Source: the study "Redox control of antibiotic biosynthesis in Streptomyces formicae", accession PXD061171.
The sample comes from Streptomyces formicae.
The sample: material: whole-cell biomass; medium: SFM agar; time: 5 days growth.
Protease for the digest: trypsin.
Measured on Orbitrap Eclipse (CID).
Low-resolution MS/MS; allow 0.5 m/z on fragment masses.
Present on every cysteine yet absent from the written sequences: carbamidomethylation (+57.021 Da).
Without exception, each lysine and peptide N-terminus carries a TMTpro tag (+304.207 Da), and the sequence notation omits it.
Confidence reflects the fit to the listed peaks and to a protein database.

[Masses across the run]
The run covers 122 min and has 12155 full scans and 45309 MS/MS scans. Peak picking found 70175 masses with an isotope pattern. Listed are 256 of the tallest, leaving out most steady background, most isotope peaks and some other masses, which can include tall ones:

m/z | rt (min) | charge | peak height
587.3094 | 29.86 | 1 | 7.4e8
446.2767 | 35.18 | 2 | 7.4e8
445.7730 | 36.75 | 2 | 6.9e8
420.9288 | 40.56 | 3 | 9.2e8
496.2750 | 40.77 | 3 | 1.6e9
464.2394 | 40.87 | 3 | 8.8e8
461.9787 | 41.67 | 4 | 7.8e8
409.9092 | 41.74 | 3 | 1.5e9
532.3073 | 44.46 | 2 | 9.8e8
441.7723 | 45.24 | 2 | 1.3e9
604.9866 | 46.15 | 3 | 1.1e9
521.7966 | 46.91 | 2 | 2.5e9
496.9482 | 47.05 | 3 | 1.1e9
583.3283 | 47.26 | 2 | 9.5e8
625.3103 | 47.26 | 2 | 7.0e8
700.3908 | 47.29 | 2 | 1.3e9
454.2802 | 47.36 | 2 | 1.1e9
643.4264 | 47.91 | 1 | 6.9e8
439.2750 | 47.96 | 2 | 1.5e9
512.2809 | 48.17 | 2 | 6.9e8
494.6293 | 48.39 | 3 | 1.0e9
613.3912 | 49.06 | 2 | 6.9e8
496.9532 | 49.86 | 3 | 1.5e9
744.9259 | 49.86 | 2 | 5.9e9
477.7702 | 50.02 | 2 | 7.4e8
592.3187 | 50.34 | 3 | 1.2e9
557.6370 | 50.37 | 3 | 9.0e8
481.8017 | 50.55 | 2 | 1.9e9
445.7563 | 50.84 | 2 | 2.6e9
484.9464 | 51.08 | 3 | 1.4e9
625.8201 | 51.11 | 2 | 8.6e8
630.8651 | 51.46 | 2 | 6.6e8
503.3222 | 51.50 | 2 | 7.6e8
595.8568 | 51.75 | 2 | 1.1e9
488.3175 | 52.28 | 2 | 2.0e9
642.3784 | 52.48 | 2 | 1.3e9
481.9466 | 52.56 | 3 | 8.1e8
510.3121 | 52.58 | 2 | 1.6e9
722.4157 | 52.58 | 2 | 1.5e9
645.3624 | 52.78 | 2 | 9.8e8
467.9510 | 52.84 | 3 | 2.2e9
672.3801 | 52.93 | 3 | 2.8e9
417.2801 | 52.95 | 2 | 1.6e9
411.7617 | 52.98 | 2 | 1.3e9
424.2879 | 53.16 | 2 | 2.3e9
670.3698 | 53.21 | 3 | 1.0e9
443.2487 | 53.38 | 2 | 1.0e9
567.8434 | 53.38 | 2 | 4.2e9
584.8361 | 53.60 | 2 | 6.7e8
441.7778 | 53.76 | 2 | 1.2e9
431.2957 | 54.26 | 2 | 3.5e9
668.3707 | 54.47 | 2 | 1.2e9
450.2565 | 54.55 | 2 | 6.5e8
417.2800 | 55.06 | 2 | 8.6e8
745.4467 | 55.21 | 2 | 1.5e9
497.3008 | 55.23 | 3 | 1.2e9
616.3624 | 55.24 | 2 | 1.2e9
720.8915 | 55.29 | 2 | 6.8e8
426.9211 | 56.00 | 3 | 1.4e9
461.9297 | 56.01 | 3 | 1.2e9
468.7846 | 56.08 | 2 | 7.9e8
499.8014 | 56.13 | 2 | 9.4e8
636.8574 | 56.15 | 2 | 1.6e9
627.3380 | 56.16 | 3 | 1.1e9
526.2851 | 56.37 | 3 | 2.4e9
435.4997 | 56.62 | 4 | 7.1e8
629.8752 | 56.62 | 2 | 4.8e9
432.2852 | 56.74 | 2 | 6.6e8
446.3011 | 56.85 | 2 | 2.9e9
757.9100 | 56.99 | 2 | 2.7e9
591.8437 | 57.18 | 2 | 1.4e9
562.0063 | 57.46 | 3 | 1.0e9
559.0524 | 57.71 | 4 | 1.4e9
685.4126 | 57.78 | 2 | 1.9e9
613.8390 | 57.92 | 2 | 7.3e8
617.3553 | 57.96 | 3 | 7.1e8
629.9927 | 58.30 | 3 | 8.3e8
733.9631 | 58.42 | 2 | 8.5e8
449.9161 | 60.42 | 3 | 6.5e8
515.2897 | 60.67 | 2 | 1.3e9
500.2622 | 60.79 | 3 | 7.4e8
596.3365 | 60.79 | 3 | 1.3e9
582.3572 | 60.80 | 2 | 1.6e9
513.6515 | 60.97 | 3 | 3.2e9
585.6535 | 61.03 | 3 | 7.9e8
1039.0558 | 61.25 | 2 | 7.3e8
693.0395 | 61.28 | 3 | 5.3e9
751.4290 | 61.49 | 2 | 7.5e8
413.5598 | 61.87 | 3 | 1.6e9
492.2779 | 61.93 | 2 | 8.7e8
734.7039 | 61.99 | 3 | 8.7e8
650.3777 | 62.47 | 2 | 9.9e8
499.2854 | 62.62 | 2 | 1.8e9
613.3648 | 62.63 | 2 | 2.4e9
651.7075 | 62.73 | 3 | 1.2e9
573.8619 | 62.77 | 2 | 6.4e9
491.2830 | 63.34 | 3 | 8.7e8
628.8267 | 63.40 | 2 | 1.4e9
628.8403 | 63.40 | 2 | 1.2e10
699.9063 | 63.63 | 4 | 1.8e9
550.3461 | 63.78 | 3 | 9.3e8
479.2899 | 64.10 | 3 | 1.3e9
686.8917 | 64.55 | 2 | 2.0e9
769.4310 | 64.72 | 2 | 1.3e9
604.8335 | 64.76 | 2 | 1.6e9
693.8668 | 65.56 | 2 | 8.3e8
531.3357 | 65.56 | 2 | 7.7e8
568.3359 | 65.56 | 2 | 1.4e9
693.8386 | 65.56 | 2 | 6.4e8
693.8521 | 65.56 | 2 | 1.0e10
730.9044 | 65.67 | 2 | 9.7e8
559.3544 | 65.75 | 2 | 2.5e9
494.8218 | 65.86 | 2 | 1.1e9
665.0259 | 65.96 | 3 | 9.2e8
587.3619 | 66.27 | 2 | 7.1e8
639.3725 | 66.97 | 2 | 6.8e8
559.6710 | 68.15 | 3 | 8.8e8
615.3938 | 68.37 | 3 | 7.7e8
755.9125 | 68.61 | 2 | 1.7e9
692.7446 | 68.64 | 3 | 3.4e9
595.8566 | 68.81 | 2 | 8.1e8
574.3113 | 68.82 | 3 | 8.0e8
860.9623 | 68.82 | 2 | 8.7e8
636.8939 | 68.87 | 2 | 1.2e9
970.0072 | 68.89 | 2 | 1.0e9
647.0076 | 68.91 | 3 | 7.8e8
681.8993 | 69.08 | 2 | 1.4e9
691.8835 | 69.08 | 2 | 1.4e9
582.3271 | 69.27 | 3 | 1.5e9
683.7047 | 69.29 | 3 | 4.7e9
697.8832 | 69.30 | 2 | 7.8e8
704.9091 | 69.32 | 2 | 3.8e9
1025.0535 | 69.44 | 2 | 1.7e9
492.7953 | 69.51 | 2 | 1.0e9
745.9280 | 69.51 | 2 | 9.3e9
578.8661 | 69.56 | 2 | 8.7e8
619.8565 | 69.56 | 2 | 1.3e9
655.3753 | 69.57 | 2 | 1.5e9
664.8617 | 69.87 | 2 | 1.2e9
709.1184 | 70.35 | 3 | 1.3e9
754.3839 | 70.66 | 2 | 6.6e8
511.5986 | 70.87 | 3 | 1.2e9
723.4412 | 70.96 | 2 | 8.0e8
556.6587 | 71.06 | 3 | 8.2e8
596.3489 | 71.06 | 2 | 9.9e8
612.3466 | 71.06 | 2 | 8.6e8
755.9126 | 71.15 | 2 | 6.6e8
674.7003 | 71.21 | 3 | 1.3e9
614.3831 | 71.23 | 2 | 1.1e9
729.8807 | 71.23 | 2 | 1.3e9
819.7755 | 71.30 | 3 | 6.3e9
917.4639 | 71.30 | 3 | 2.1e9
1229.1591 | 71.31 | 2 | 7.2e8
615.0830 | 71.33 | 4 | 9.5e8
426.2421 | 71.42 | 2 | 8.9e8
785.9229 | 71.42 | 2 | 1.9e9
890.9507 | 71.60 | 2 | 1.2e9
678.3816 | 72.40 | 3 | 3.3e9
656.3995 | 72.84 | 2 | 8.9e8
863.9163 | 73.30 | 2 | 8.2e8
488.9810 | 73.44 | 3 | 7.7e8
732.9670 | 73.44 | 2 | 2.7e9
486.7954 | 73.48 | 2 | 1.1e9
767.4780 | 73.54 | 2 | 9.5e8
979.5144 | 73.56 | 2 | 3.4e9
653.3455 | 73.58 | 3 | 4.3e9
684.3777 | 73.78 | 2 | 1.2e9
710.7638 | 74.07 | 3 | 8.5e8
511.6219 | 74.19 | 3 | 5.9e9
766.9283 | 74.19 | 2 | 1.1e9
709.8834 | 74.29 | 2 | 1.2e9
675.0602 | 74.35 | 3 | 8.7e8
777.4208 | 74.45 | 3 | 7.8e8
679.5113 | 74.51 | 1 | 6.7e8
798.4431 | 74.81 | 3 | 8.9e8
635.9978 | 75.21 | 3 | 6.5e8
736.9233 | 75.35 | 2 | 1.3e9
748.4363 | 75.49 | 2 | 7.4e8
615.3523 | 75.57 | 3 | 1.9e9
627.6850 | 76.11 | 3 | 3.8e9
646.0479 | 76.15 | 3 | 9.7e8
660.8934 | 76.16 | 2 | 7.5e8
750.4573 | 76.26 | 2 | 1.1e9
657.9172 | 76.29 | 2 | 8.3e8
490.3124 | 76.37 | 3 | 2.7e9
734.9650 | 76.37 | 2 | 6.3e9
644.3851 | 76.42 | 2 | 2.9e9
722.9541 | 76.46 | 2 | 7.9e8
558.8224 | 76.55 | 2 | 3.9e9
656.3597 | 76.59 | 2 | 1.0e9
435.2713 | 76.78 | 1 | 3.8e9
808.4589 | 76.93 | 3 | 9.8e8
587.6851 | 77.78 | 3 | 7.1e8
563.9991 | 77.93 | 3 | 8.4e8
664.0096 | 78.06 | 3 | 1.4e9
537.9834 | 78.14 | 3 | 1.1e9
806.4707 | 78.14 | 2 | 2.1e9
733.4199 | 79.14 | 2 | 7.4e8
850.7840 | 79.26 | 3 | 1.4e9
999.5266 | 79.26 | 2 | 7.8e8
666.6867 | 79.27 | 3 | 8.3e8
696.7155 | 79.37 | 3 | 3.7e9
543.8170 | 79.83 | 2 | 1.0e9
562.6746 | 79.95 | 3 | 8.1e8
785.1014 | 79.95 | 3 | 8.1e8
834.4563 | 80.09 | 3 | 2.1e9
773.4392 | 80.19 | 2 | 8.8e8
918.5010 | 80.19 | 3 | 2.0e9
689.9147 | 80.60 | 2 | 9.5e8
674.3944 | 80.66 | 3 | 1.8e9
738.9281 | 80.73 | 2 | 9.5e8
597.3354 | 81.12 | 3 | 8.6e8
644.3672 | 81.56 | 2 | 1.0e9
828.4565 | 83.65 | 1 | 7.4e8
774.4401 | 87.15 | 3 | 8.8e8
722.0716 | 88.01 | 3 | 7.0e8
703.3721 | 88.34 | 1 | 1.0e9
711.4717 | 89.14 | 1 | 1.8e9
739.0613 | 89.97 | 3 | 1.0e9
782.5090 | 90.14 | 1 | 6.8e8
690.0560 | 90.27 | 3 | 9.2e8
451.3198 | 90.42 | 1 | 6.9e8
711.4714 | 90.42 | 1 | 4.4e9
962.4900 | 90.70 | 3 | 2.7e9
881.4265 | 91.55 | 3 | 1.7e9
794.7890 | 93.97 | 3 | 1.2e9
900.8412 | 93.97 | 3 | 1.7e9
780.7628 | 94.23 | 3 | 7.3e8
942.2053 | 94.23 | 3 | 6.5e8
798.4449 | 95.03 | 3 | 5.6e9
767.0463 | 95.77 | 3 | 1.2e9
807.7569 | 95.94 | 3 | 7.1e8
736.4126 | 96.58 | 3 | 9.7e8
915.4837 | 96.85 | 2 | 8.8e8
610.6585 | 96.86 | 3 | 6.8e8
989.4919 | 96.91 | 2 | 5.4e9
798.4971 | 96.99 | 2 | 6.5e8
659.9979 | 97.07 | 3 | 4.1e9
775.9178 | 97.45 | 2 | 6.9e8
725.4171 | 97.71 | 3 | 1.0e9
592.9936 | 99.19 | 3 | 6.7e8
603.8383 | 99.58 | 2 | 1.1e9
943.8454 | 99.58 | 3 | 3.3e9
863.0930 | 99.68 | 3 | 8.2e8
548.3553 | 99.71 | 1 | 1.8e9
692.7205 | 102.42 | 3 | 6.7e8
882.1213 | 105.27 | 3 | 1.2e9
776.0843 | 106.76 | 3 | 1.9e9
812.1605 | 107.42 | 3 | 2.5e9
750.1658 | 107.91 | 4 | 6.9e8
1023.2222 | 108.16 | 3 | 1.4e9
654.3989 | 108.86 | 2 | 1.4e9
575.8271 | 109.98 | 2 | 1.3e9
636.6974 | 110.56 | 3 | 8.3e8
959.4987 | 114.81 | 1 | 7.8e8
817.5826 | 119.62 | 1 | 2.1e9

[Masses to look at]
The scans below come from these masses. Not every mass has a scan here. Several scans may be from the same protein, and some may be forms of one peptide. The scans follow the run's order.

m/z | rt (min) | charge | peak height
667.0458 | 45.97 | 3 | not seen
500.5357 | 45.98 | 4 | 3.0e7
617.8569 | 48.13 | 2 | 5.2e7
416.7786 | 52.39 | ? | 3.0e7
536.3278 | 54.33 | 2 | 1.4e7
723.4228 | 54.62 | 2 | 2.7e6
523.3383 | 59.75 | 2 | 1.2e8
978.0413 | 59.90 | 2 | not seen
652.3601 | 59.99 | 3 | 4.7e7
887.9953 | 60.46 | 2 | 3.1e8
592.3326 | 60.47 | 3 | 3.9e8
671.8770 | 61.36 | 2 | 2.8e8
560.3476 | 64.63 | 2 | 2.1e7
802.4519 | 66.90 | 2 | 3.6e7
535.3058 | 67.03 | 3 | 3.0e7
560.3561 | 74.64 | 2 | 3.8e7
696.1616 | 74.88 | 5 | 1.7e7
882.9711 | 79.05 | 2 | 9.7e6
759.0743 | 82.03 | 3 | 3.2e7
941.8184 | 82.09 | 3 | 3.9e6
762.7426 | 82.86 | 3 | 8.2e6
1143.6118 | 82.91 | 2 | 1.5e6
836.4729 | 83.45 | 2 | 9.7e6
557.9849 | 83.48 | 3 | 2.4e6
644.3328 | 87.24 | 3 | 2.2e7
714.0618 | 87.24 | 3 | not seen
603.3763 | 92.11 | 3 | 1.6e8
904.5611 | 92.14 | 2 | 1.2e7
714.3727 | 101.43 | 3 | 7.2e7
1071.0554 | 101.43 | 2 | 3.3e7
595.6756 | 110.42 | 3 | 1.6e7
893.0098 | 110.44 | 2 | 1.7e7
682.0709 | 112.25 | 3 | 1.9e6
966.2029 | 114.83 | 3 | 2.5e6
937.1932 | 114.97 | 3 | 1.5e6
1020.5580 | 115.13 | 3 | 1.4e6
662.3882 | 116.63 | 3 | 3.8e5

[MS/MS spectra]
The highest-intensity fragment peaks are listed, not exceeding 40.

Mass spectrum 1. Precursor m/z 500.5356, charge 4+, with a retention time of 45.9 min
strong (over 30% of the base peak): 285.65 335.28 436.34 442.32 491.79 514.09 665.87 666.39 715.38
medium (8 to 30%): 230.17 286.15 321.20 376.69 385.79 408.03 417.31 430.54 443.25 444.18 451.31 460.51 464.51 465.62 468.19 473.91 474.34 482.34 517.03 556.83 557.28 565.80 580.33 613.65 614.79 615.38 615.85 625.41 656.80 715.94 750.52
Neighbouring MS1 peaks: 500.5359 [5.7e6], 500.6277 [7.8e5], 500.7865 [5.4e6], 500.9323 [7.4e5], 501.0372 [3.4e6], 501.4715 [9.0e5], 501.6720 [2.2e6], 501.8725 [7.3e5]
Putative peptide: HQVTVQDHGLEK
Chance of being right: 99%
Other candidates: none
What each peak is: y1 451.31, y2 580.33, y4 750.52, y7++ 565.80, y8++ 615.38, y9++ 665.87, y10++ 715.38, b1 442.32, b2++ 285.65, b4++ 385.79, b8++ 625.41, b9+++ 436.34, b3++ or y6+++ 335.28, b7++ or y7-H2O++ 556.83, b1 iso1 443.25

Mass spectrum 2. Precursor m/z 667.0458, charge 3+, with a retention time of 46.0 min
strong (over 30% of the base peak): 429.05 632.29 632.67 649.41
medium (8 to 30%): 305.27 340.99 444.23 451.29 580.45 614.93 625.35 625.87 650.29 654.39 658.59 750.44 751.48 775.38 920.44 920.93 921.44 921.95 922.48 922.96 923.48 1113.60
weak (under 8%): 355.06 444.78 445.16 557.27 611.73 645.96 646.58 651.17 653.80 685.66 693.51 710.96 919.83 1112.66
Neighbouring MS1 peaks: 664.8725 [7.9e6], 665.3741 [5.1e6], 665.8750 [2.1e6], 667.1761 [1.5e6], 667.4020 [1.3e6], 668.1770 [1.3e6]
The same neutral mass as scan 1, in a different charge state and at about the same time. The peaks in common include that scan's b8++, y1, y2 and y4.
Putative peptide: HQVTVQDHGLEK
Chance of being right: 90%
Other candidates: none
What each peak is: y1 451.29, y2 580.45, y3 693.51, y4 750.44, b7 1112.66, b8++ 625.35, b9++ 653.80, b11++ 775.38, y7-NH3 1113.60, y5++ or y9+++ 444.23, y4 iso1 751.48

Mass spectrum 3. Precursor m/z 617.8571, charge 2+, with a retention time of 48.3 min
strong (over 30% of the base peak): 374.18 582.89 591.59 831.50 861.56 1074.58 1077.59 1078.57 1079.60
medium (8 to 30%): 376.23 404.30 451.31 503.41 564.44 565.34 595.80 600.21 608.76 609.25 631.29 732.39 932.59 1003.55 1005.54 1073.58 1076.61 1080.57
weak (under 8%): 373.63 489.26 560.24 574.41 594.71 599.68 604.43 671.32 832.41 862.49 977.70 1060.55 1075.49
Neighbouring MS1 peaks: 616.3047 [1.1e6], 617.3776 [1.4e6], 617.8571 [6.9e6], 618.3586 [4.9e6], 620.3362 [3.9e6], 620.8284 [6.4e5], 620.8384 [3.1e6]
Putative peptide: VVTAADAAGR
Chance of being right: 99%
Other candidates: none
What each peak is: y4 374.18, y5 489.26, y6 560.24, y7 631.29, y8 732.39, y9 831.50, b1 404.30, b2 503.41, b3 604.43, b6 861.56, b7 932.59, b8 1003.55, b9 1060.55, a1 376.23, precursor-H2O++ 608.76, y9 iso1 832.41, b6 iso1 862.49

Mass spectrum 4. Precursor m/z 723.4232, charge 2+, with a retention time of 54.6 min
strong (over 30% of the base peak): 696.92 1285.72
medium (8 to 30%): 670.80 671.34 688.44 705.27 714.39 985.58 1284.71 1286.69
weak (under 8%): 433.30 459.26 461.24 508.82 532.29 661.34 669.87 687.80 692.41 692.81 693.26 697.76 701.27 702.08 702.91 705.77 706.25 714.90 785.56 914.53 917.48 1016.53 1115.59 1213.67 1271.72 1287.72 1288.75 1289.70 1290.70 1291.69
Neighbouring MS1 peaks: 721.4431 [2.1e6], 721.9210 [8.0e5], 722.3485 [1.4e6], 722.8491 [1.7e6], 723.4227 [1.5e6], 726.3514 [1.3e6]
Putative peptide: GVAEAQGVVVGR
Chance of being right: 90%
Other candidates: none
What each peak is: y8 785.56, y9 914.53, y10 985.58, b2 461.24, b3 532.29, b4 661.34, b7 917.48, b8 1016.53, b9 1115.59, b11 1271.72, a2 433.30, y7 or b5-H2O 714.39

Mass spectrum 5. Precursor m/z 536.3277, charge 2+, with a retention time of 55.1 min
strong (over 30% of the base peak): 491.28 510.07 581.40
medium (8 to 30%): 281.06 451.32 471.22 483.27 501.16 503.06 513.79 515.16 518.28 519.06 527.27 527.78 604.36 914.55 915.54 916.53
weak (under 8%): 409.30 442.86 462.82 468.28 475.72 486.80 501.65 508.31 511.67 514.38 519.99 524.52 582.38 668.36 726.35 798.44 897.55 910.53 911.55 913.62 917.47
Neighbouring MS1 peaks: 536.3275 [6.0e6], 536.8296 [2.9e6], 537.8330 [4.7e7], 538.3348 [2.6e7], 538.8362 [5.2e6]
Putative peptide: ADLPPVR
Chance of being right: 85%
Other candidates: none of these (15%)
What each peak is: y4 468.28, y5 581.40, b2 491.28, b3 604.36, b5 798.44, b6 897.55, y4-NH3 451.32, precursor-H2O++ 527.27, y5 iso1 582.38

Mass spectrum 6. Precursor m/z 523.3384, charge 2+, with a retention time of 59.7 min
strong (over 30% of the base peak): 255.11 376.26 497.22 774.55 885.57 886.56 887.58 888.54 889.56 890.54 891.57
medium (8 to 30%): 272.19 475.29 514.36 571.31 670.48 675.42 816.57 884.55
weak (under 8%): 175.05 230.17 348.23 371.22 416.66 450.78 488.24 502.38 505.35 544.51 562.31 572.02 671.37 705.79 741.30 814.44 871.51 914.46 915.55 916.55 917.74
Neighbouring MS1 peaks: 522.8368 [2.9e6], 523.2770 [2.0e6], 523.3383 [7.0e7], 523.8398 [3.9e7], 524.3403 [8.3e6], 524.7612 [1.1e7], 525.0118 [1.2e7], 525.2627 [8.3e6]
Putative peptide: AVSIVPR
Chance of being right: 99%
Other candidates: none
What each peak is: y1 175.05, y2 272.19, y3 371.22, y5 571.31, y6 670.48, b1 376.26, b2 475.29, b3 562.31, b4 675.42, b5 774.55, b6 871.51, y2-NH3 255.11, a1 348.23, precursor-H2O++ 514.36, y6 iso1 671.37

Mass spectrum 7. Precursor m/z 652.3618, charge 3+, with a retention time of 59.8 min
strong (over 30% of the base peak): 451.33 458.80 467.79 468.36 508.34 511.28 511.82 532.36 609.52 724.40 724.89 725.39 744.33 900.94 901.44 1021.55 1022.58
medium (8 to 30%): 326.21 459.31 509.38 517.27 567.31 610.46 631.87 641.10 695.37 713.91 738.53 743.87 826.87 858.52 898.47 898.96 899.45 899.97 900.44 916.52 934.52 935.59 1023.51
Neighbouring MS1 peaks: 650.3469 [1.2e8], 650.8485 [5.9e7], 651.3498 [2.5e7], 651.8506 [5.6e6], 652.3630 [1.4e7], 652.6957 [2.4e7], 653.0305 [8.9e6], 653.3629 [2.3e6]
Putative peptide: GAVPDNYPVETGK
Chance of being right: 99%
Other candidates: none
What each peak is: y1 451.33, y2 508.34, y4 738.53, y6 934.52, y6++ 467.79, b3 532.36, b6 858.52, b7 1021.55, b7++ 511.28, b11++ 724.40, y6-H2O 916.52, b12-H2O++ 743.87, b9++ or y3 609.52, y2 iso1 509.38

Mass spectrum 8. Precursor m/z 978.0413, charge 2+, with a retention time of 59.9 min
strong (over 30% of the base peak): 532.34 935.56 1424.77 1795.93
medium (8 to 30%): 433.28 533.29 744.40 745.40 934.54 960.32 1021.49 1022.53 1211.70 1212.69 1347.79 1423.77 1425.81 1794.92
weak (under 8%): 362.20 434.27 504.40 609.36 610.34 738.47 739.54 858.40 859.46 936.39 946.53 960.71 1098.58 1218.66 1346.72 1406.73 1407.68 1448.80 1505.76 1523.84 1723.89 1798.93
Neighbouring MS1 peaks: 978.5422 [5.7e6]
The same neutral mass as scan 7, in a different charge state and at about the same time. Recurring here: that scan's b3, b6, b7, y4 and y6.
Putative peptide: GAVPDNYPVETGK
Chance of being right: 99%
Other candidates: none
What each peak is: y3 609.36, y4 738.47, y6 934.54, y8 1211.70, y10 1423.77, b1 362.20, b2 433.28, b3 532.34, b5 744.40, b6 858.40, b7 1021.49, b10 1346.72, y10-NH3 1406.73, y11-NH3 1505.76, a3 504.40, b3 iso1 533.29, b5 iso1 745.40, y10-NH3 iso1 1407.68

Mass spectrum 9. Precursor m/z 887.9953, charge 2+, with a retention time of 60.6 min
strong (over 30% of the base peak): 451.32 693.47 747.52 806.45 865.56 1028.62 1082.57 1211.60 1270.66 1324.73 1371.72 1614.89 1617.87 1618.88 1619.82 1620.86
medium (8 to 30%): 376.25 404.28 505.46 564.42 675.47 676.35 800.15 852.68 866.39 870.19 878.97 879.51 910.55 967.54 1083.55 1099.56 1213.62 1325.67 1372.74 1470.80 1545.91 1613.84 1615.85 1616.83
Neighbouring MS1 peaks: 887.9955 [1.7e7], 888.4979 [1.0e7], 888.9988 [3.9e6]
Putative peptide: VTGNAYGDEIK
Chance of being right: 99%
Other candidates: none
What each peak is: y1 451.32, y2 564.42, y3 693.47, y5 865.56, y6 1028.62, y7 1099.56, y8 1213.62, y9 1270.66, y10 1371.72, b1 404.28, b2 505.46, b4 676.35, b5 747.52, b6 910.55, b7 967.54, b8 1082.57, b9 1211.60, b10 1324.73, y3-H2O 675.47, a1 376.25, precursor-H2O++ 878.97, y5 iso1 866.39, b8 iso1 1083.55, b10 iso1 1325.67, y10 iso1 1372.74

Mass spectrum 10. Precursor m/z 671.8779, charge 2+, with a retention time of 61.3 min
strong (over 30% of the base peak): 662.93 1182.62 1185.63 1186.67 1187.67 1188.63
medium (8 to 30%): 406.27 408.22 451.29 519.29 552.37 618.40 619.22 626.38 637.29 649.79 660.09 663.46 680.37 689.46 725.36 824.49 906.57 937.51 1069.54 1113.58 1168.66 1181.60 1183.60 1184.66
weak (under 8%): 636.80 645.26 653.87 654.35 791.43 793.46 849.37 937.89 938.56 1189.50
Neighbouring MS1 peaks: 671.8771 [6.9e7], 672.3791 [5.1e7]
Putative peptide: TLVACGYVR
Chance of being right: 99%
Other candidates: none
What each peak is: y5 654.35, y6 725.36, y7 824.49, y8 937.51, b1 406.27, b2 519.29, b3 618.40, b4 689.46, b5 849.37, b6 906.57, b7 1069.54, b8 1168.66, y5-NH3 637.29, precursor-H2O++ 662.93, b3 iso1 619.22

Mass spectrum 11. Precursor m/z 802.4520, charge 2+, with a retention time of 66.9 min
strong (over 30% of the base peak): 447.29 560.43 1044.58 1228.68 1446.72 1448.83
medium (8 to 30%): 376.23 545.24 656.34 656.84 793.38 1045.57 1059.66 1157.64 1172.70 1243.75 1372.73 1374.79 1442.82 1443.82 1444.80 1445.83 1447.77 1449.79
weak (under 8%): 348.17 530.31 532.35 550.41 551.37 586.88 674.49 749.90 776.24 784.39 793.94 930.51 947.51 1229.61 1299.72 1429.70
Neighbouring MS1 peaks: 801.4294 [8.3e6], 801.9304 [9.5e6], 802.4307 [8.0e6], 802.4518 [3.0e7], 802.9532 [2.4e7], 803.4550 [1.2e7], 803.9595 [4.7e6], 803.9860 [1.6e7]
Putative peptide: AALPSSVELAEGR
Chance of being right: 99%
Other candidates: none
What each peak is: y5 545.24, y6 674.49, y9 947.51, y10 1044.58, y11 1157.64, y12 1228.68, b1 376.23, b2 447.29, b3 560.43, b8 1059.66, b9 1172.70, b10 1243.75, b11 1372.73, b12 1429.70, y6-H2O 656.34, a1 348.17, a3 532.35, precursor-H2O++ 793.38, y10 iso1 1045.57, y12 iso1 1229.61

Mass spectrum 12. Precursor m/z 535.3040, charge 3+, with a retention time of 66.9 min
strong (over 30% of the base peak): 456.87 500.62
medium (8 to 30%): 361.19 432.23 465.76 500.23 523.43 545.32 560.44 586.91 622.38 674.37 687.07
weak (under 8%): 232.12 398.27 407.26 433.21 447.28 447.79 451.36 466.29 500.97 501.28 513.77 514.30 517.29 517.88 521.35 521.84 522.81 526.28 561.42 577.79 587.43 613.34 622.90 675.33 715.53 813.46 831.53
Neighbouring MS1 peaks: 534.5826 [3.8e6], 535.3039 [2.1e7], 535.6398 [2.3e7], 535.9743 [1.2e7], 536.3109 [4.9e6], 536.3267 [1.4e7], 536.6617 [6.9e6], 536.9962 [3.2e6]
The same neutral mass as scan 11, at another charge and at about the same time. The peaks in common include scan 11's b2, b3, y5 and y6.
Putative peptide: AALPSSVELAEGR
Chance of being right: 99%
Other candidates: none
What each peak is: y2 232.12, y3 361.19, y4 432.23, y5 545.32, y6 674.37, y10++ 522.81, b2 447.28, b3 560.44, b6 831.53, b9++ 586.91, b10++ 622.38, b11++ 687.07, b12++ 715.53, y10-H2O++ 513.77, b6-H2O 813.46, b6-H2O++ 407.26, b7-H2O++ 456.87, b8-H2O++ 521.35, b10-H2O++ 613.34, y4 iso1 433.21, b3 iso1 561.42, y6 iso1 675.33

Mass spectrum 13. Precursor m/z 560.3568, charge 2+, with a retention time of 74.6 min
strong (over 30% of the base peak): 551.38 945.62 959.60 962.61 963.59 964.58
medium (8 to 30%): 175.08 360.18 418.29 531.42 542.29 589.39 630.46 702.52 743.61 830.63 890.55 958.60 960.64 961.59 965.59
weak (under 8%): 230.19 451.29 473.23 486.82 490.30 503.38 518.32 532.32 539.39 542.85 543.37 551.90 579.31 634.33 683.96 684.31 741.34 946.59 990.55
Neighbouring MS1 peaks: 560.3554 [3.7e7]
Putative peptide: LIVLSDR
Chance of being right: 99%
Other candidates: none
What each peak is: y1 175.08, y4 490.30, y5 589.39, y6 702.52, b1 418.29, b2 531.42, b3 630.46, b4 743.61, b5 830.63, b6 945.62, y3-NH3 360.18, y4-NH3 473.23, a2 503.38, precursor-H2O++ 551.38, b2 iso1 532.32, b6 iso1 946.59

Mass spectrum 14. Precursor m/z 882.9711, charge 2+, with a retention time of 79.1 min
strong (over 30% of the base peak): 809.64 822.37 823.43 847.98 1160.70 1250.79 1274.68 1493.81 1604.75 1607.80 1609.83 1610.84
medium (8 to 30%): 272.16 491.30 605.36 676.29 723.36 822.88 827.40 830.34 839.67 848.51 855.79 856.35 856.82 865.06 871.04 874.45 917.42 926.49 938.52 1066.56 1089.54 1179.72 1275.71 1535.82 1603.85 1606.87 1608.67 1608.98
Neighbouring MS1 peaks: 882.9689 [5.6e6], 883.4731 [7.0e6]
Putative peptide: WNAYVQLAGGEPR
Chance of being right: 99%
Other candidates: none
What each peak is: y2 272.16, y8 827.40, y9 926.49, y10 1089.54, y11 1160.70, y12 1274.68, b1 491.30, b2 605.36, b3 676.29, b5 938.52, b6 1066.56, b7 1179.72, b8 1250.79, b11 1493.81, b4-NH3 822.37, y12 iso1 1275.71

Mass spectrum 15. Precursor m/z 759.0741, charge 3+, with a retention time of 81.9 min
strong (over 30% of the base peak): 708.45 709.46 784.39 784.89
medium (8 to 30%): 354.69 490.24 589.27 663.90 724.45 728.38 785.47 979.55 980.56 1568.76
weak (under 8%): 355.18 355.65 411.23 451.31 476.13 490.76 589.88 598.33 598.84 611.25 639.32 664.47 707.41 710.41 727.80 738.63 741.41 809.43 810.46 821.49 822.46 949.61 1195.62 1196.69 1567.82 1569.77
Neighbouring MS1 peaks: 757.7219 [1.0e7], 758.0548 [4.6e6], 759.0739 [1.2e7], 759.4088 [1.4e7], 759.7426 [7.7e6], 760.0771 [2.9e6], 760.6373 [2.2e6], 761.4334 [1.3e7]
Putative peptide: GGGYGLGISEMQLPCK
Chance of being right: 99%
Other candidates: none
What each peak is: y1 451.31, y2 611.25, y3 708.45, y3++ 354.69, y4 821.49, y4++ 411.23, y5 949.61, b3 476.13, b4 639.32, b6 809.43, b8 979.55, b8++ 490.24, b10 1195.62, b10++ 598.33, b11++ 663.90, b12++ 727.80, b13 1567.82, b13++ 784.89, b10-H2O++ 589.27, y3 iso1 709.46, b6 iso1 810.46, b8 iso1 980.56, b10 iso1 1196.69

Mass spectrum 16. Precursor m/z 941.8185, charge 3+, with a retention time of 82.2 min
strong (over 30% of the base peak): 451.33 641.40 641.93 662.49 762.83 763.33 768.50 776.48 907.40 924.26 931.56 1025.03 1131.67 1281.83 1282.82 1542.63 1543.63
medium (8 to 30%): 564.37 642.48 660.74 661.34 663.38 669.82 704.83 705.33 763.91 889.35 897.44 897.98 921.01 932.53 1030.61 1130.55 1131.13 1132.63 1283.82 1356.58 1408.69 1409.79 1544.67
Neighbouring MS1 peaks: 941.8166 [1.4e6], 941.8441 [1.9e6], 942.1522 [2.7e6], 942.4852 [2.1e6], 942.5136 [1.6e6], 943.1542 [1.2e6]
Putative peptide: SNCEGACATTWPPVLVNPGGK
Chance of being right: 90%
Other candidates: none
What each peak is: y1 451.33, y4 662.49, y5 776.48, y10 1281.83, y10++ 641.40, b10 1356.58, b11 1542.63, b18++ 1130.55, b10-H2O++ 669.82, b11-H2O++ 762.83, y4 iso1 663.38, b11 iso1 1543.63

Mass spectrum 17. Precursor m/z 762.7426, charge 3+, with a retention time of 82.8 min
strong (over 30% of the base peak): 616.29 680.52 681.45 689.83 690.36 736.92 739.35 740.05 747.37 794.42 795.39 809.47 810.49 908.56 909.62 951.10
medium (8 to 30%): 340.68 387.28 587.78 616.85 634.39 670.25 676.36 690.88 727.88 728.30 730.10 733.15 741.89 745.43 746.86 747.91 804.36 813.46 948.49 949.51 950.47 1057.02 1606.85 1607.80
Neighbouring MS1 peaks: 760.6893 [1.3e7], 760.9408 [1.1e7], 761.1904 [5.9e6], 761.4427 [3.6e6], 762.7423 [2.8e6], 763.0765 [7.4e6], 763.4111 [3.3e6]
Putative peptide: VTECPGPEGFVEPPVVIR
Chance of being right: 90%
Other candidates: none
What each peak is: y3 387.28, y6 680.52, y6++ 340.68, y7 809.47, y8 908.56, y12++ 670.25, y14++ 747.37, b3 634.39, b4 794.42, b6 948.49, b8++ 587.78, b9++ 616.29, b10++ 689.83, b11++ 739.35, b12 1606.85, b12++ 804.36, b17++ 1057.02, y6 iso1 681.45, b4 iso1 795.39, y7 iso1 810.49, y8 iso1 909.62, b6 iso1 949.51

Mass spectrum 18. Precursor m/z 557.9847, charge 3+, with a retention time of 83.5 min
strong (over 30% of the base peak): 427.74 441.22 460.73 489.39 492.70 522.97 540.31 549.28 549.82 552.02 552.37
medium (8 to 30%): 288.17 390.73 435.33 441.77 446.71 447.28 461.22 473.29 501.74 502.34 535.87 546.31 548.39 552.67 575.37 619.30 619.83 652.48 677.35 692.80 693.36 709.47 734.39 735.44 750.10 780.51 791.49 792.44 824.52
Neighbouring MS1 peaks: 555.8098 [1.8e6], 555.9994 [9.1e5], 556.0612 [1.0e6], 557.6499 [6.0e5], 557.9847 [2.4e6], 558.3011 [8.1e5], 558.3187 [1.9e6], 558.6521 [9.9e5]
Putative peptide: IAYGATGGELFLR
Chance of being right: 99%
Other candidates: none
What each peak is: y2 288.17, y3 435.33, y4 548.39, y5 677.35, y6 734.39, y7 791.49, y8++ 446.71, b2 489.39, b3 652.48, b4 709.47, b5 780.51, b6++ 441.22, b7-H2O++ 460.73, precursor-H2O+++ 552.02

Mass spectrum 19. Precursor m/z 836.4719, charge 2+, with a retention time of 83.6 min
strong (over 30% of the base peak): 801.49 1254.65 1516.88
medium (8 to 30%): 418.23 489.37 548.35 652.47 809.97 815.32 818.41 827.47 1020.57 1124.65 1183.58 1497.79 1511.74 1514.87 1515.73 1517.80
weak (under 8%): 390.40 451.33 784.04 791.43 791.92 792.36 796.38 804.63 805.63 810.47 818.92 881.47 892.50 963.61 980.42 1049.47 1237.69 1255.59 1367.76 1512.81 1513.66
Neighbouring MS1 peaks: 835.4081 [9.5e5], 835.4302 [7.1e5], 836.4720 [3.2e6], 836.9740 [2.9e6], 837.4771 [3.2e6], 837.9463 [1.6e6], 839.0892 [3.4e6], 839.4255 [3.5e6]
The same neutral mass as scan 18, at another charge and at about the same time. Recurring here: scan 18's b2, b3, y4 and y7.
Putative peptide: IAYGATGGELFLR
Chance of being right: 99%
Other candidates: none
What each peak is: y4 548.35, y7 791.43, y8 892.50, y9 963.61, y10 1020.57, y11 1183.58, y12 1254.65, b2 489.37, b3 652.47, b6 881.47, b9 1124.65, b10 1237.69, b12 1497.79, b11-NH3 1367.76, a1 390.40, b1 or y3-NH3 418.23, precursor-H2O++ 827.47, y12 iso1 1255.59

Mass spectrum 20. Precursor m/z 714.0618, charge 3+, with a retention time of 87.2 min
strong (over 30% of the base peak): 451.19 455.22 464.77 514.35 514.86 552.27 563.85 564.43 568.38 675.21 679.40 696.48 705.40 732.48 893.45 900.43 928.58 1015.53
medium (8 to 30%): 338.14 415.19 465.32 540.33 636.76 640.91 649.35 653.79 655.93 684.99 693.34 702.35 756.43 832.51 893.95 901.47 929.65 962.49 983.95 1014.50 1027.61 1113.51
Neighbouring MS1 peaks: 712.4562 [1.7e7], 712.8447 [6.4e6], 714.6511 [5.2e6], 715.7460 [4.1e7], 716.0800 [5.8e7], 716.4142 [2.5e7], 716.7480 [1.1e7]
Putative peptide: AGALDPVVVNGSGFTLYR
Chance of being right: 99%
Other candidates: none
What each peak is: y2 338.14, y3 451.19, y4 552.27, y6 756.43, y8 900.43, y9 1014.50, y10 1113.51, b5 732.48, b7 928.58, b8 1027.61, b9++ 563.85, b11++ 649.35, b12++ 693.34, b17++ 983.95, b2-H2O or b6++ 415.19, y8 iso1 901.47, b7 iso1 929.65

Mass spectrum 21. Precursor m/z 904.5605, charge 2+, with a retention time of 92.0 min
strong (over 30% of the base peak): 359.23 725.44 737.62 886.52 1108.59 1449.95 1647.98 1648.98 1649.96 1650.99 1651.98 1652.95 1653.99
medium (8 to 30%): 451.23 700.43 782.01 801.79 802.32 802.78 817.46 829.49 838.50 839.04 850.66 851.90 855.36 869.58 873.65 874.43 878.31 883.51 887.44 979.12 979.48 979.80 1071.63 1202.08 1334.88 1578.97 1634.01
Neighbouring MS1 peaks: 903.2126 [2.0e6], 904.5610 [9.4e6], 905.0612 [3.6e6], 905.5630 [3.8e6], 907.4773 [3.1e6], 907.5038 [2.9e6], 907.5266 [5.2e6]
Putative peptide: KIEELLDLAR
Chance of being right: 99%
Other candidates: none
What each peak is: y3 359.23, y6 700.43, y7 829.49, y9 1071.63, b1 737.62, b2 850.66, b3 979.48, b4 1108.59, b6 1334.88, b7 1449.95, b7++ 725.44, b8++ 782.01, b9 1634.01, b9++ 817.46

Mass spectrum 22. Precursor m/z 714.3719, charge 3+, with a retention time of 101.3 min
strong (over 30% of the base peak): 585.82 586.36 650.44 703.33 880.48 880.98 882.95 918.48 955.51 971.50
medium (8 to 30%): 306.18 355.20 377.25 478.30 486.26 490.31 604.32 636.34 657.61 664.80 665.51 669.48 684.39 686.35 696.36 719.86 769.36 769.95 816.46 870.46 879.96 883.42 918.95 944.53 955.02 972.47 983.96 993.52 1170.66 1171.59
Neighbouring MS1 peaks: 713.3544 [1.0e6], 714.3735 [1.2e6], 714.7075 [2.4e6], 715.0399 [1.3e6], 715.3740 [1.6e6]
Putative peptide: YDTWTPEQLVNLAMR
Chance of being right: 99%
Other candidates: none
What each peak is: y2 306.18, y3 377.25, y4 490.31, y5 604.32, y6 703.33, y7 816.46, y8 944.53, y10 1170.66, y10++ 585.82, y11++ 636.34, b3 684.39, b4 870.46, b5 971.50, b5++ 486.26, b9++ 719.86, b10++ 769.36, b12++ 882.95, b13++ 918.48, b14++ 983.96, y6-NH3 686.35, b5 iso1 972.47, y10 iso1 1171.59

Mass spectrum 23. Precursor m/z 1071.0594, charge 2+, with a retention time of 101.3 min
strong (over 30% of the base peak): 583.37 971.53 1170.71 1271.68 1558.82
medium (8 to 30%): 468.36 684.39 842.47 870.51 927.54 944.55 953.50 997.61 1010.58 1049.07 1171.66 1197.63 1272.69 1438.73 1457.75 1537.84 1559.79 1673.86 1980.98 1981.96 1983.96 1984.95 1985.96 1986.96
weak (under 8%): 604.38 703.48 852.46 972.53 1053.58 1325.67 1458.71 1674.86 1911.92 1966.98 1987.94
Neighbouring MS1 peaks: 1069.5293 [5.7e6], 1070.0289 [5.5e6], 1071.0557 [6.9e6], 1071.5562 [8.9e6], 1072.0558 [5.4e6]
Same neutral mass as scan 22, at another charge and at about the same time. The peaks in common include scan 22's b3, b4, b5, y5, y6, y8 and y10.
Putative peptide: YDTWTPEQLVNLAMR
Chance of being right: 99%
Other candidates: none
What each peak is: y5 604.38, y6 703.48, y8 944.55, y10 1170.71, y11 1271.68, y12 1457.75, y13 1558.82, y14 1673.86, b1 468.36, b2 583.37, b3 684.39, b4 870.51, b5 971.53, b7 1197.63, b8 1325.67, b9 1438.73, b10 1537.84, b14 1966.98, y8-NH3 927.54, b4-H2O 852.46, b5-H2O 953.50, a4 842.47, b5 iso1 972.53, y10 iso1 1171.66, y11 iso1 1272.69, y12 iso1 1458.71, y13 iso1 1559.79, y14 iso1 1674.86

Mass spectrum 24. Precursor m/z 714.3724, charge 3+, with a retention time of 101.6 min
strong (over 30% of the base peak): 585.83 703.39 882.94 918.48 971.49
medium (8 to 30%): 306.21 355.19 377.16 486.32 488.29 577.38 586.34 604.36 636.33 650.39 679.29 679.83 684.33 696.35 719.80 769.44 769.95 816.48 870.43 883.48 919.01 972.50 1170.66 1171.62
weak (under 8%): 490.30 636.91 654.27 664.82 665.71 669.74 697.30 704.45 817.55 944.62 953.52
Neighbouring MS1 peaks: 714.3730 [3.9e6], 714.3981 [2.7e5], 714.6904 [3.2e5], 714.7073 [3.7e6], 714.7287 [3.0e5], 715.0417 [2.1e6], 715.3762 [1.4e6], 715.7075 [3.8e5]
The same precursor as scan 22 and at about the same time. Shared peaks include scan 22's y4, y5, y6, y7, y8, y10, y10++ and y11++.
Putative peptide: YDTWTPEQLVNLAMR
Chance of being right: 99%
Other candidates: none
What each peak is: y2 306.21, y3 377.16, y4 490.30, y5 604.36, y6 703.39, y7 816.48, y8 944.62, y10 1170.66, y10++ 585.83, y11++ 636.33, b3 684.33, b4 870.43, b5 971.49, b5++ 486.32, b9++ 719.80, b10++ 769.44, b12++ 882.94, b13++ 918.48, b5-H2O 953.52, b8-H2O++ 654.27, y6 iso1 704.45, b5 iso1 972.50, y10 iso1 1171.62

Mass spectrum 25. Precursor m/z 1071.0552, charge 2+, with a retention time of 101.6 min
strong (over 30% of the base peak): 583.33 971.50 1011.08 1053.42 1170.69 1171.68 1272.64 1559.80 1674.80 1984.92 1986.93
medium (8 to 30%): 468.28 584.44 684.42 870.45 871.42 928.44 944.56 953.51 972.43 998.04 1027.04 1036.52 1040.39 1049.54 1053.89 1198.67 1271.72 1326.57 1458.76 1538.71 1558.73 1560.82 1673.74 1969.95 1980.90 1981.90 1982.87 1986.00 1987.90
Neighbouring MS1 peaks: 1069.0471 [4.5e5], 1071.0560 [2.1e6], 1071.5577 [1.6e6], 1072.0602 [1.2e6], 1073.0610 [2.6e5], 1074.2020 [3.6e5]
The same neutral mass as scan 24, in a different charge state and at about the same time. Shared peaks include scan 24's b3, b4, b5, y8 and y10.
Putative peptide: YDTWTPEQLVNLAMR
Chance of being right: 90%
Other candidates: none
What each peak is: y8 944.56, y10 1170.69, y11 1271.72, y13 1558.73, y14 1673.74, b1 468.28, b2 583.33, b3 684.42, b4 870.45, b5 971.50, b5-H2O 953.51, b2 iso1 584.44, b5 iso1 972.43

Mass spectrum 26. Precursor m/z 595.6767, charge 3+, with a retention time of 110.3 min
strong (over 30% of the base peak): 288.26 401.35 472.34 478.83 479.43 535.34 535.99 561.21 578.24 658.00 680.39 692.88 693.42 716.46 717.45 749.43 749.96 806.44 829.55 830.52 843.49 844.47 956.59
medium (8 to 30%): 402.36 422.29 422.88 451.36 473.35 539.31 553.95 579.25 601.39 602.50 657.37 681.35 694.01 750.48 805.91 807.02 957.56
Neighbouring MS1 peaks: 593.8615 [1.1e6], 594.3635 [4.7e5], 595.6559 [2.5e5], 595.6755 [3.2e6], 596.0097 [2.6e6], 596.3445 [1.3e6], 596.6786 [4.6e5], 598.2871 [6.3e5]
Putative peptide: EVFYILDEAILR
Chance of being right: 99%
Other candidates: none
What each peak is: y2 288.26, y3 401.35, y4 472.34, y5 601.39, y6 716.46, y7 829.55, b3 680.39, b4 843.49, b4++ 422.29, b5 956.59, b6++ 535.34, b8++ 657.37, b9++ 692.88, b10++ 749.43, b11++ 806.44, y3 iso1 402.36, y4 iso1 473.35, b3 iso1 681.35

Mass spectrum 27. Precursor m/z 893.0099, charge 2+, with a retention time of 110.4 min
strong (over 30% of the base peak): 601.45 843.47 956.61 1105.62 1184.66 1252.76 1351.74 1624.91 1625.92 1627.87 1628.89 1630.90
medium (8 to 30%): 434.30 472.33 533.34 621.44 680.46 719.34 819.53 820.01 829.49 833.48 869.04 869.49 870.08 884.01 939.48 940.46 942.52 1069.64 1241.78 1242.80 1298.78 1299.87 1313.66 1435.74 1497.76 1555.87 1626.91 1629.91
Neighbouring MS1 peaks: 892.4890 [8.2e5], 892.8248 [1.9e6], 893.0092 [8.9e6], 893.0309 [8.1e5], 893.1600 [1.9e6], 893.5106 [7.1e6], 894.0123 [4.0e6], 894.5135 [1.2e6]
Same neutral mass as scan 26, at another charge and at about the same time. Recurring here: that scan's b3, b4, b5, y4, y5 and y7.
Putative peptide: EVFYILDEAILR
Chance of being right: 99%
Other candidates: none
What each peak is: y4 472.33, y5 601.45, y7 829.49, y8 942.52, y9 1105.62, y10 1252.76, y11 1351.74, b1 434.30, b2 533.34, b3 680.46, b4 843.47, b5 956.61, b6 1069.64, b7 1184.66, b8 1313.66, b10 1497.76, precursor-H2O++ 884.01

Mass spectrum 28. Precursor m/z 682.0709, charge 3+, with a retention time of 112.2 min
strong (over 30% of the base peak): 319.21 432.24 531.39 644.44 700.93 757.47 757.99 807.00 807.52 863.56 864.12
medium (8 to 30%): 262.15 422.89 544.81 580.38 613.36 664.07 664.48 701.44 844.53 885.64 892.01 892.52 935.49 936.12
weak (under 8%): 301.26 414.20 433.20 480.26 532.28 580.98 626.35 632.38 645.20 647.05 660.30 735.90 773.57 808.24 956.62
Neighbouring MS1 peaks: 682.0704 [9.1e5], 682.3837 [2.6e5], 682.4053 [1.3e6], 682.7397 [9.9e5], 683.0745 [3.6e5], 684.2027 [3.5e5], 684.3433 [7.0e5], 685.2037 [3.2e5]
Putative peptide: LIELADEAQLLVLGSR
Chance of being right: 99%
Other candidates: none
What each peak is: y2 262.15, y3 319.21, y4 432.24, y6 644.44, y8 885.64, y9 956.62, b3 660.30, b4 773.57, b5 844.53, b5++ 422.89, b7++ 544.81, b8++ 580.38, b10++ 700.93, b12++ 807.00, b13++ 863.56, b14++ 892.01, b15++ 935.49, y3-H2O 301.26, y4-H2O 414.20, y6-H2O 626.35, a3 632.38, y5 or b2 531.39, y4 iso1 433.20

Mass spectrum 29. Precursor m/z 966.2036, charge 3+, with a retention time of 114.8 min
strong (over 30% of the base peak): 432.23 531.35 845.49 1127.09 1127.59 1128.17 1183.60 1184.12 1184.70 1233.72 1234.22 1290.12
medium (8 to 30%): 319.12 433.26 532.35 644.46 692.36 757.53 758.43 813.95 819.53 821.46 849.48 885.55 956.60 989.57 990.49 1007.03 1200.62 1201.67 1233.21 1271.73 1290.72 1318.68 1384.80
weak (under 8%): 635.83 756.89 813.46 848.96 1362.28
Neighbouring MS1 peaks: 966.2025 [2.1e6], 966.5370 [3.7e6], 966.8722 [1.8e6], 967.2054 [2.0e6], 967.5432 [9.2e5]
Relative to scan 28, this peptide measures about 852.40 Da heavier. Recurring here: scan 28's y3, y4, y6, y8 and y9. Moved by the same mass, divided by the ion's charge: scan 28's b5++ to 848.96 (b15++ here), b10++ to 1127.59 (b20++ here), b12++ to 1233.21 (b22++ here), b13++ to 1290.12 (b23++ here), b14++ to 1318.68 (b24++ here).
Putative peptide: SAVDGSPAPALIELADEAQLLVLGSR
Chance of being right: 99%
Other candidates: none
What each peak is: y3 319.12, y4 432.23, y5 531.35, y6 644.46, y7 757.53, y8 885.55, y9 956.60, y11 1200.62, y12 1271.73, y13 1384.80, b6 821.46, b8 989.57, b11++ 635.83, b13++ 756.89, b14++ 813.46, b15++ 848.96, b20++ 1127.59, b21++ 1184.12, b22++ 1233.21, b23++ 1290.12, b24++ 1318.68, y4 iso1 433.26, y5 iso1 532.35, y7 iso1 758.43, b8 iso1 990.49, y11 iso1 1201.67

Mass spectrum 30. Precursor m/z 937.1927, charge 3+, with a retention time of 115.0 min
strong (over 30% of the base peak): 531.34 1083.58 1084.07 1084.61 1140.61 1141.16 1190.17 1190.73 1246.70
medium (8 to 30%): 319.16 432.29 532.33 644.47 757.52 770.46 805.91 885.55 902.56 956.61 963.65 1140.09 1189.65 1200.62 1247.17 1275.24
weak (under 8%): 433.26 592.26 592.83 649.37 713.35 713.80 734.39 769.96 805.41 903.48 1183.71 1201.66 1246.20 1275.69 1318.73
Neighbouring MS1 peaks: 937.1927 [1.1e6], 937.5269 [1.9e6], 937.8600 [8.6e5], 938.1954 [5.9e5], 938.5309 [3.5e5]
Against scan 29, the neutral mass is about 87.03 Da lighter. Shared peaks include scan 29's y3, y4, y5, y6, y7, y8, y9 and y11. Shifted by that mass, divided by the ion's charge: that scan's b6 to 734.39 (b5 here), b8 to 902.56 (b7 here), b13++ to 713.35 (b12++ here), b14++ to 769.96 (b13++ here), b20++ to 1084.07 (b19++ here).
Putative peptide: AVDGSPAPALIELADEAQLLVLGSR
Chance of being right: 90%
Other candidates: none
What each peak is: y3 319.16, y4 432.29, y5 531.34, y6 644.47, y7 757.52, y8 885.55, y9 956.61, y11 1200.62, b5 734.39, b7 902.56, b10 1183.71, b12++ 713.35, b13++ 769.96, b19++ 1084.07, b20++ 1140.61, b21++ 1189.65, b22++ 1246.70, b24++ 1318.73, y4 iso1 433.26, y5 iso1 532.33, b7 iso1 903.48, y11 iso1 1201.66

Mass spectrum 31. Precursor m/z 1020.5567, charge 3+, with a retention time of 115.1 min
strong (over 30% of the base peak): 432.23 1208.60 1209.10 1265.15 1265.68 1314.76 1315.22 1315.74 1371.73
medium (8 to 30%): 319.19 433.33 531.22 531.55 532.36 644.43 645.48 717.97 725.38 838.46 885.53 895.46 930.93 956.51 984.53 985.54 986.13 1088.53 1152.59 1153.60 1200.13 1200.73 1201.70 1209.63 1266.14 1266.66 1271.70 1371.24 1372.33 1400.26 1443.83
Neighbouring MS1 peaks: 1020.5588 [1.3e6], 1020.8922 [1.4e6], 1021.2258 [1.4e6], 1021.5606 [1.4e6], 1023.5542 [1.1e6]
Relative to scan 29, this peptide measures about 163.06 Da heavier. The peaks in common include that scan's y3, y4, y5, y6, y8, y11 and y12. Shifted by that mass, divided by the ion's charge: scan 29's b6 to 984.53 (b7 here), b8 to 1152.59 (b9 here), b13++ to 838.46 (b14++ here), b14++ to 895.46 (b15++ here), b15++ to 930.93 (b16++ here).
Putative peptide: YSAVDGSPAPALIELADEAQLLVLGSR
Chance of being right: 90%
Other candidates: none
What each peak is: y3 319.19, y4 432.23, y5 531.22, y6 644.43, y8 885.53, y11 1200.73, y12 1271.70, b4 725.38, b7 984.53, b9 1152.59, b14++ 838.46, b15++ 895.46, b16++ 930.93, b19++ 1088.53, b21++ 1209.10, b22++ 1265.15, b23++ 1314.76, b24++ 1371.73, b25++ 1400.26, y9 or a7 956.51, y4 iso1 433.33, y6 iso1 645.48, b7 iso1 985.54, b9 iso1 1153.60, y11 iso1 1201.70

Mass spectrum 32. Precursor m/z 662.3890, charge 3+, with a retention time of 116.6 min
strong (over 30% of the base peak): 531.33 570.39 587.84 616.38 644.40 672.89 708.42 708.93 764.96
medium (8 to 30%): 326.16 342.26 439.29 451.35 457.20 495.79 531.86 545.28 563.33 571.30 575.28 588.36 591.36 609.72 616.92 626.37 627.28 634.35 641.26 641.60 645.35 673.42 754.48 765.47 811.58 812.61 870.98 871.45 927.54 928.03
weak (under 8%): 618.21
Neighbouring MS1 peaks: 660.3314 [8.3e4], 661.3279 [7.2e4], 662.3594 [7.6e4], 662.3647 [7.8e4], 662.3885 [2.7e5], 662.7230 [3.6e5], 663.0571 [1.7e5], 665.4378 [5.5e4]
Putative peptide: SLAEVADALGIAIDPLL
Chance of being right: 90%
Other candidates: none
What each peak is: y3 342.26, y4 457.20, y5 570.39, y6 641.60, y7 754.48, y8 811.58, b8++ 531.33, b9++ 587.84, b10++ 616.38, b11++ 672.89, b12++ 708.42, b13++ 764.96, b15++ 870.98, b16++ 927.54, y4-H2O 439.29, y5 iso1 571.30, y8 iso1 812.61

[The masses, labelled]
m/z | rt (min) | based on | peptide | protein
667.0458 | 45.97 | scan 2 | HQVTVQDHGLEK | Glutamate synthase [NADPH] large chain (A0A291Q5M9)
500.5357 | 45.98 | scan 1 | HQVTVQDHGLEK | Glutamate synthase [NADPH] large chain (A0A291Q5M9)
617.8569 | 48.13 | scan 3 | VVTAADAAGR | Universal stress protein family (A0A291Q0F1)
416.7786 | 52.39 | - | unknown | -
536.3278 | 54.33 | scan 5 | ADLPPVR | Universal stress protein family (A0A291Q0F1)
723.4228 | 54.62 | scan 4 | GVAEAQGVVVGR | Putative ABC transporter integral membrane protein (A0A291Q2B4)
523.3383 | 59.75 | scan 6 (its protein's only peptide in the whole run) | AVSIVPR | Cupin 2, conserved barrel domain protein (A0A291QA29) (rests on one peptide)
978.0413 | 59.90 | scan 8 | GAVPDNYPVETGK | Putative ABC transporter integral membrane protein (A0A291Q2B4)
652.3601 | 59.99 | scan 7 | GAVPDNYPVETGK | Putative ABC transporter integral membrane protein (A0A291Q2B4)
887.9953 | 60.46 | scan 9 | VTGNAYGDEIK | D-alanyl-D-alanine carboxypeptidase (A0A291Q8D9)
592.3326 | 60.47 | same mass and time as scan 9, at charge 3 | VTGNAYGDEIK | D-alanyl-D-alanine carboxypeptidase (A0A291Q8D9)
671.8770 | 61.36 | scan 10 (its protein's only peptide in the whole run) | TLVACGYVR | IclR family transcriptional regulator (A0ABY3WHY9) (rests on one peptide)
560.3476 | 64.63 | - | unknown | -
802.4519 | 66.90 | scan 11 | AALPSSVELAEGR | Transferase (A0A291Q4Z4)
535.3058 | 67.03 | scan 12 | AALPSSVELAEGR | Transferase (A0A291Q4Z4)
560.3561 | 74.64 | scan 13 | LIVLSDR | Glutamate synthase [NADPH] large chain (A0A291Q5M9)
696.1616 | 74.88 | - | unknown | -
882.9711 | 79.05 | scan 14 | WNAYVQLAGGEPR | Transferase (A0A291Q4Z4)
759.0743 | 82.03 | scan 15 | GGGYGLGISEMQLPCK | D-alanyl-D-alanine carboxypeptidase (A0A291Q8D9)
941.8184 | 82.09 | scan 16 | SNCEGACATTWPPVLVNPGGK | Orf21, putative lipoprotein (A0A291QM97)
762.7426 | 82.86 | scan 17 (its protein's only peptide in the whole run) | VTECPGPEGFVEPPVVIR | YCII-related domain-containing protein (A0A291Q1H8) (rests on one peptide)
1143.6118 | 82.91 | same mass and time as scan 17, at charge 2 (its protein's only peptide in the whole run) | VTECPGPEGFVEPPVVIR | YCII-related domain-containing protein (A0A291Q1H8) (rests on one peptide)
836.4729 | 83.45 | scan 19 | IAYGATGGELFLR | Glutamate synthase [NADPH] large chain (A0A291Q5M9)
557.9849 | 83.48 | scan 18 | IAYGATGGELFLR | Glutamate synthase [NADPH] large chain (A0A291Q5M9)
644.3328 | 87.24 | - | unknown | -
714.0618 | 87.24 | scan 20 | AGALDPVVVNGSGFTLYR | Orf21, putative lipoprotein (A0A291QM97)
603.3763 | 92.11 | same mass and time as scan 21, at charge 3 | KIEELLDLAR | DNA-binding protein in cluster with Type I restriction-modification system (A0A291Q7G7)
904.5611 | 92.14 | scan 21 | KIEELLDLAR | DNA-binding protein in cluster with Type I restriction-modification system (A0A291Q7G7)
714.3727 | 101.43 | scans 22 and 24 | YDTWTPEQLVNLAMR | D-alanyl-D-alanine carboxypeptidase (A0A291Q8D9)
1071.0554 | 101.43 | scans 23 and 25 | YDTWTPEQLVNLAMR | D-alanyl-D-alanine carboxypeptidase (A0A291Q8D9)
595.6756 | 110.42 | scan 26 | EVFYILDEAILR | DNA-binding protein in cluster with Type I restriction-modification system (A0A291Q7G7)
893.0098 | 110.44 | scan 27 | EVFYILDEAILR | DNA-binding protein in cluster with Type I restriction-modification system (A0A291Q7G7)
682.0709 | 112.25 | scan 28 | LIELADEAQLLVLGSR | Universal stress protein family (A0A291Q0F1)
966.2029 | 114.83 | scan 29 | SAVDGSPAPALIELADEAQLLVLGSR | Universal stress protein family (A0A291Q0F1)
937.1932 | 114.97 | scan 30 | AVDGSPAPALIELADEAQLLVLGSR | Universal stress protein family (A0A291Q0F1)
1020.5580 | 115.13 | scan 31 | YSAVDGSPAPALIELADEAQLLVLGSR | Universal stress protein family (A0A291Q0F1)
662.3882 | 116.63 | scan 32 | SLAEVADALGIAIDPLL | 2-oxoadipate dioxygenase/decarboxylase (A0A291QME2)

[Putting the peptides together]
- Scans 1, 2, 13, 18 and 19: 3 peptides of Glutamate synthase [NADPH] large chain (KY5_2001c, A0A291Q5M9). These scans cover residues 624-630, 1226-1237 and 1360-1372 of its 1523 residues.
- Scans 3, 5, 28, 29, 30 and 31: 6 peptides of Universal stress protein family (KY5_0123c, A0A291Q0F1). These scans cover residues 76-109 and 241-250 of its 297 residues.
- Scans 4, 7 and 8: 2 peptides of Putative ABC transporter integral membrane protein (KY5_0645, A0A291Q2B4). These scans cover residues 79-90 and 230-242 of its 837 residues.
- Scans 9, 15, 22, 23, 24 and 25: 3 peptides of D-alanyl-D-alanine carboxypeptidase (KY5_2768c, A0A291Q8D9). These scans cover residues 176-190, 218-228 and 323-338 of its 392 residues.
- Scans 11, 12 and 14: 2 peptides of Transferase (KY5_1644c, A0A291Q4Z4). These scans cover residues 78-103 of its 293 residues.
- Scans 16 and 20: 2 peptides of Orf21, putative lipoprotein (KY5_7654c, A0A291QM97). These scans cover residues 114-131 and 142-162 of its 322 residues.
- Scans 21, 26 and 27: 2 peptides of DNA-binding protein in cluster with Type I restriction-modification system (KY5_2653c, A0A291Q7G7). These scans cover residues 71-80 and 164-175 of its 298 residues.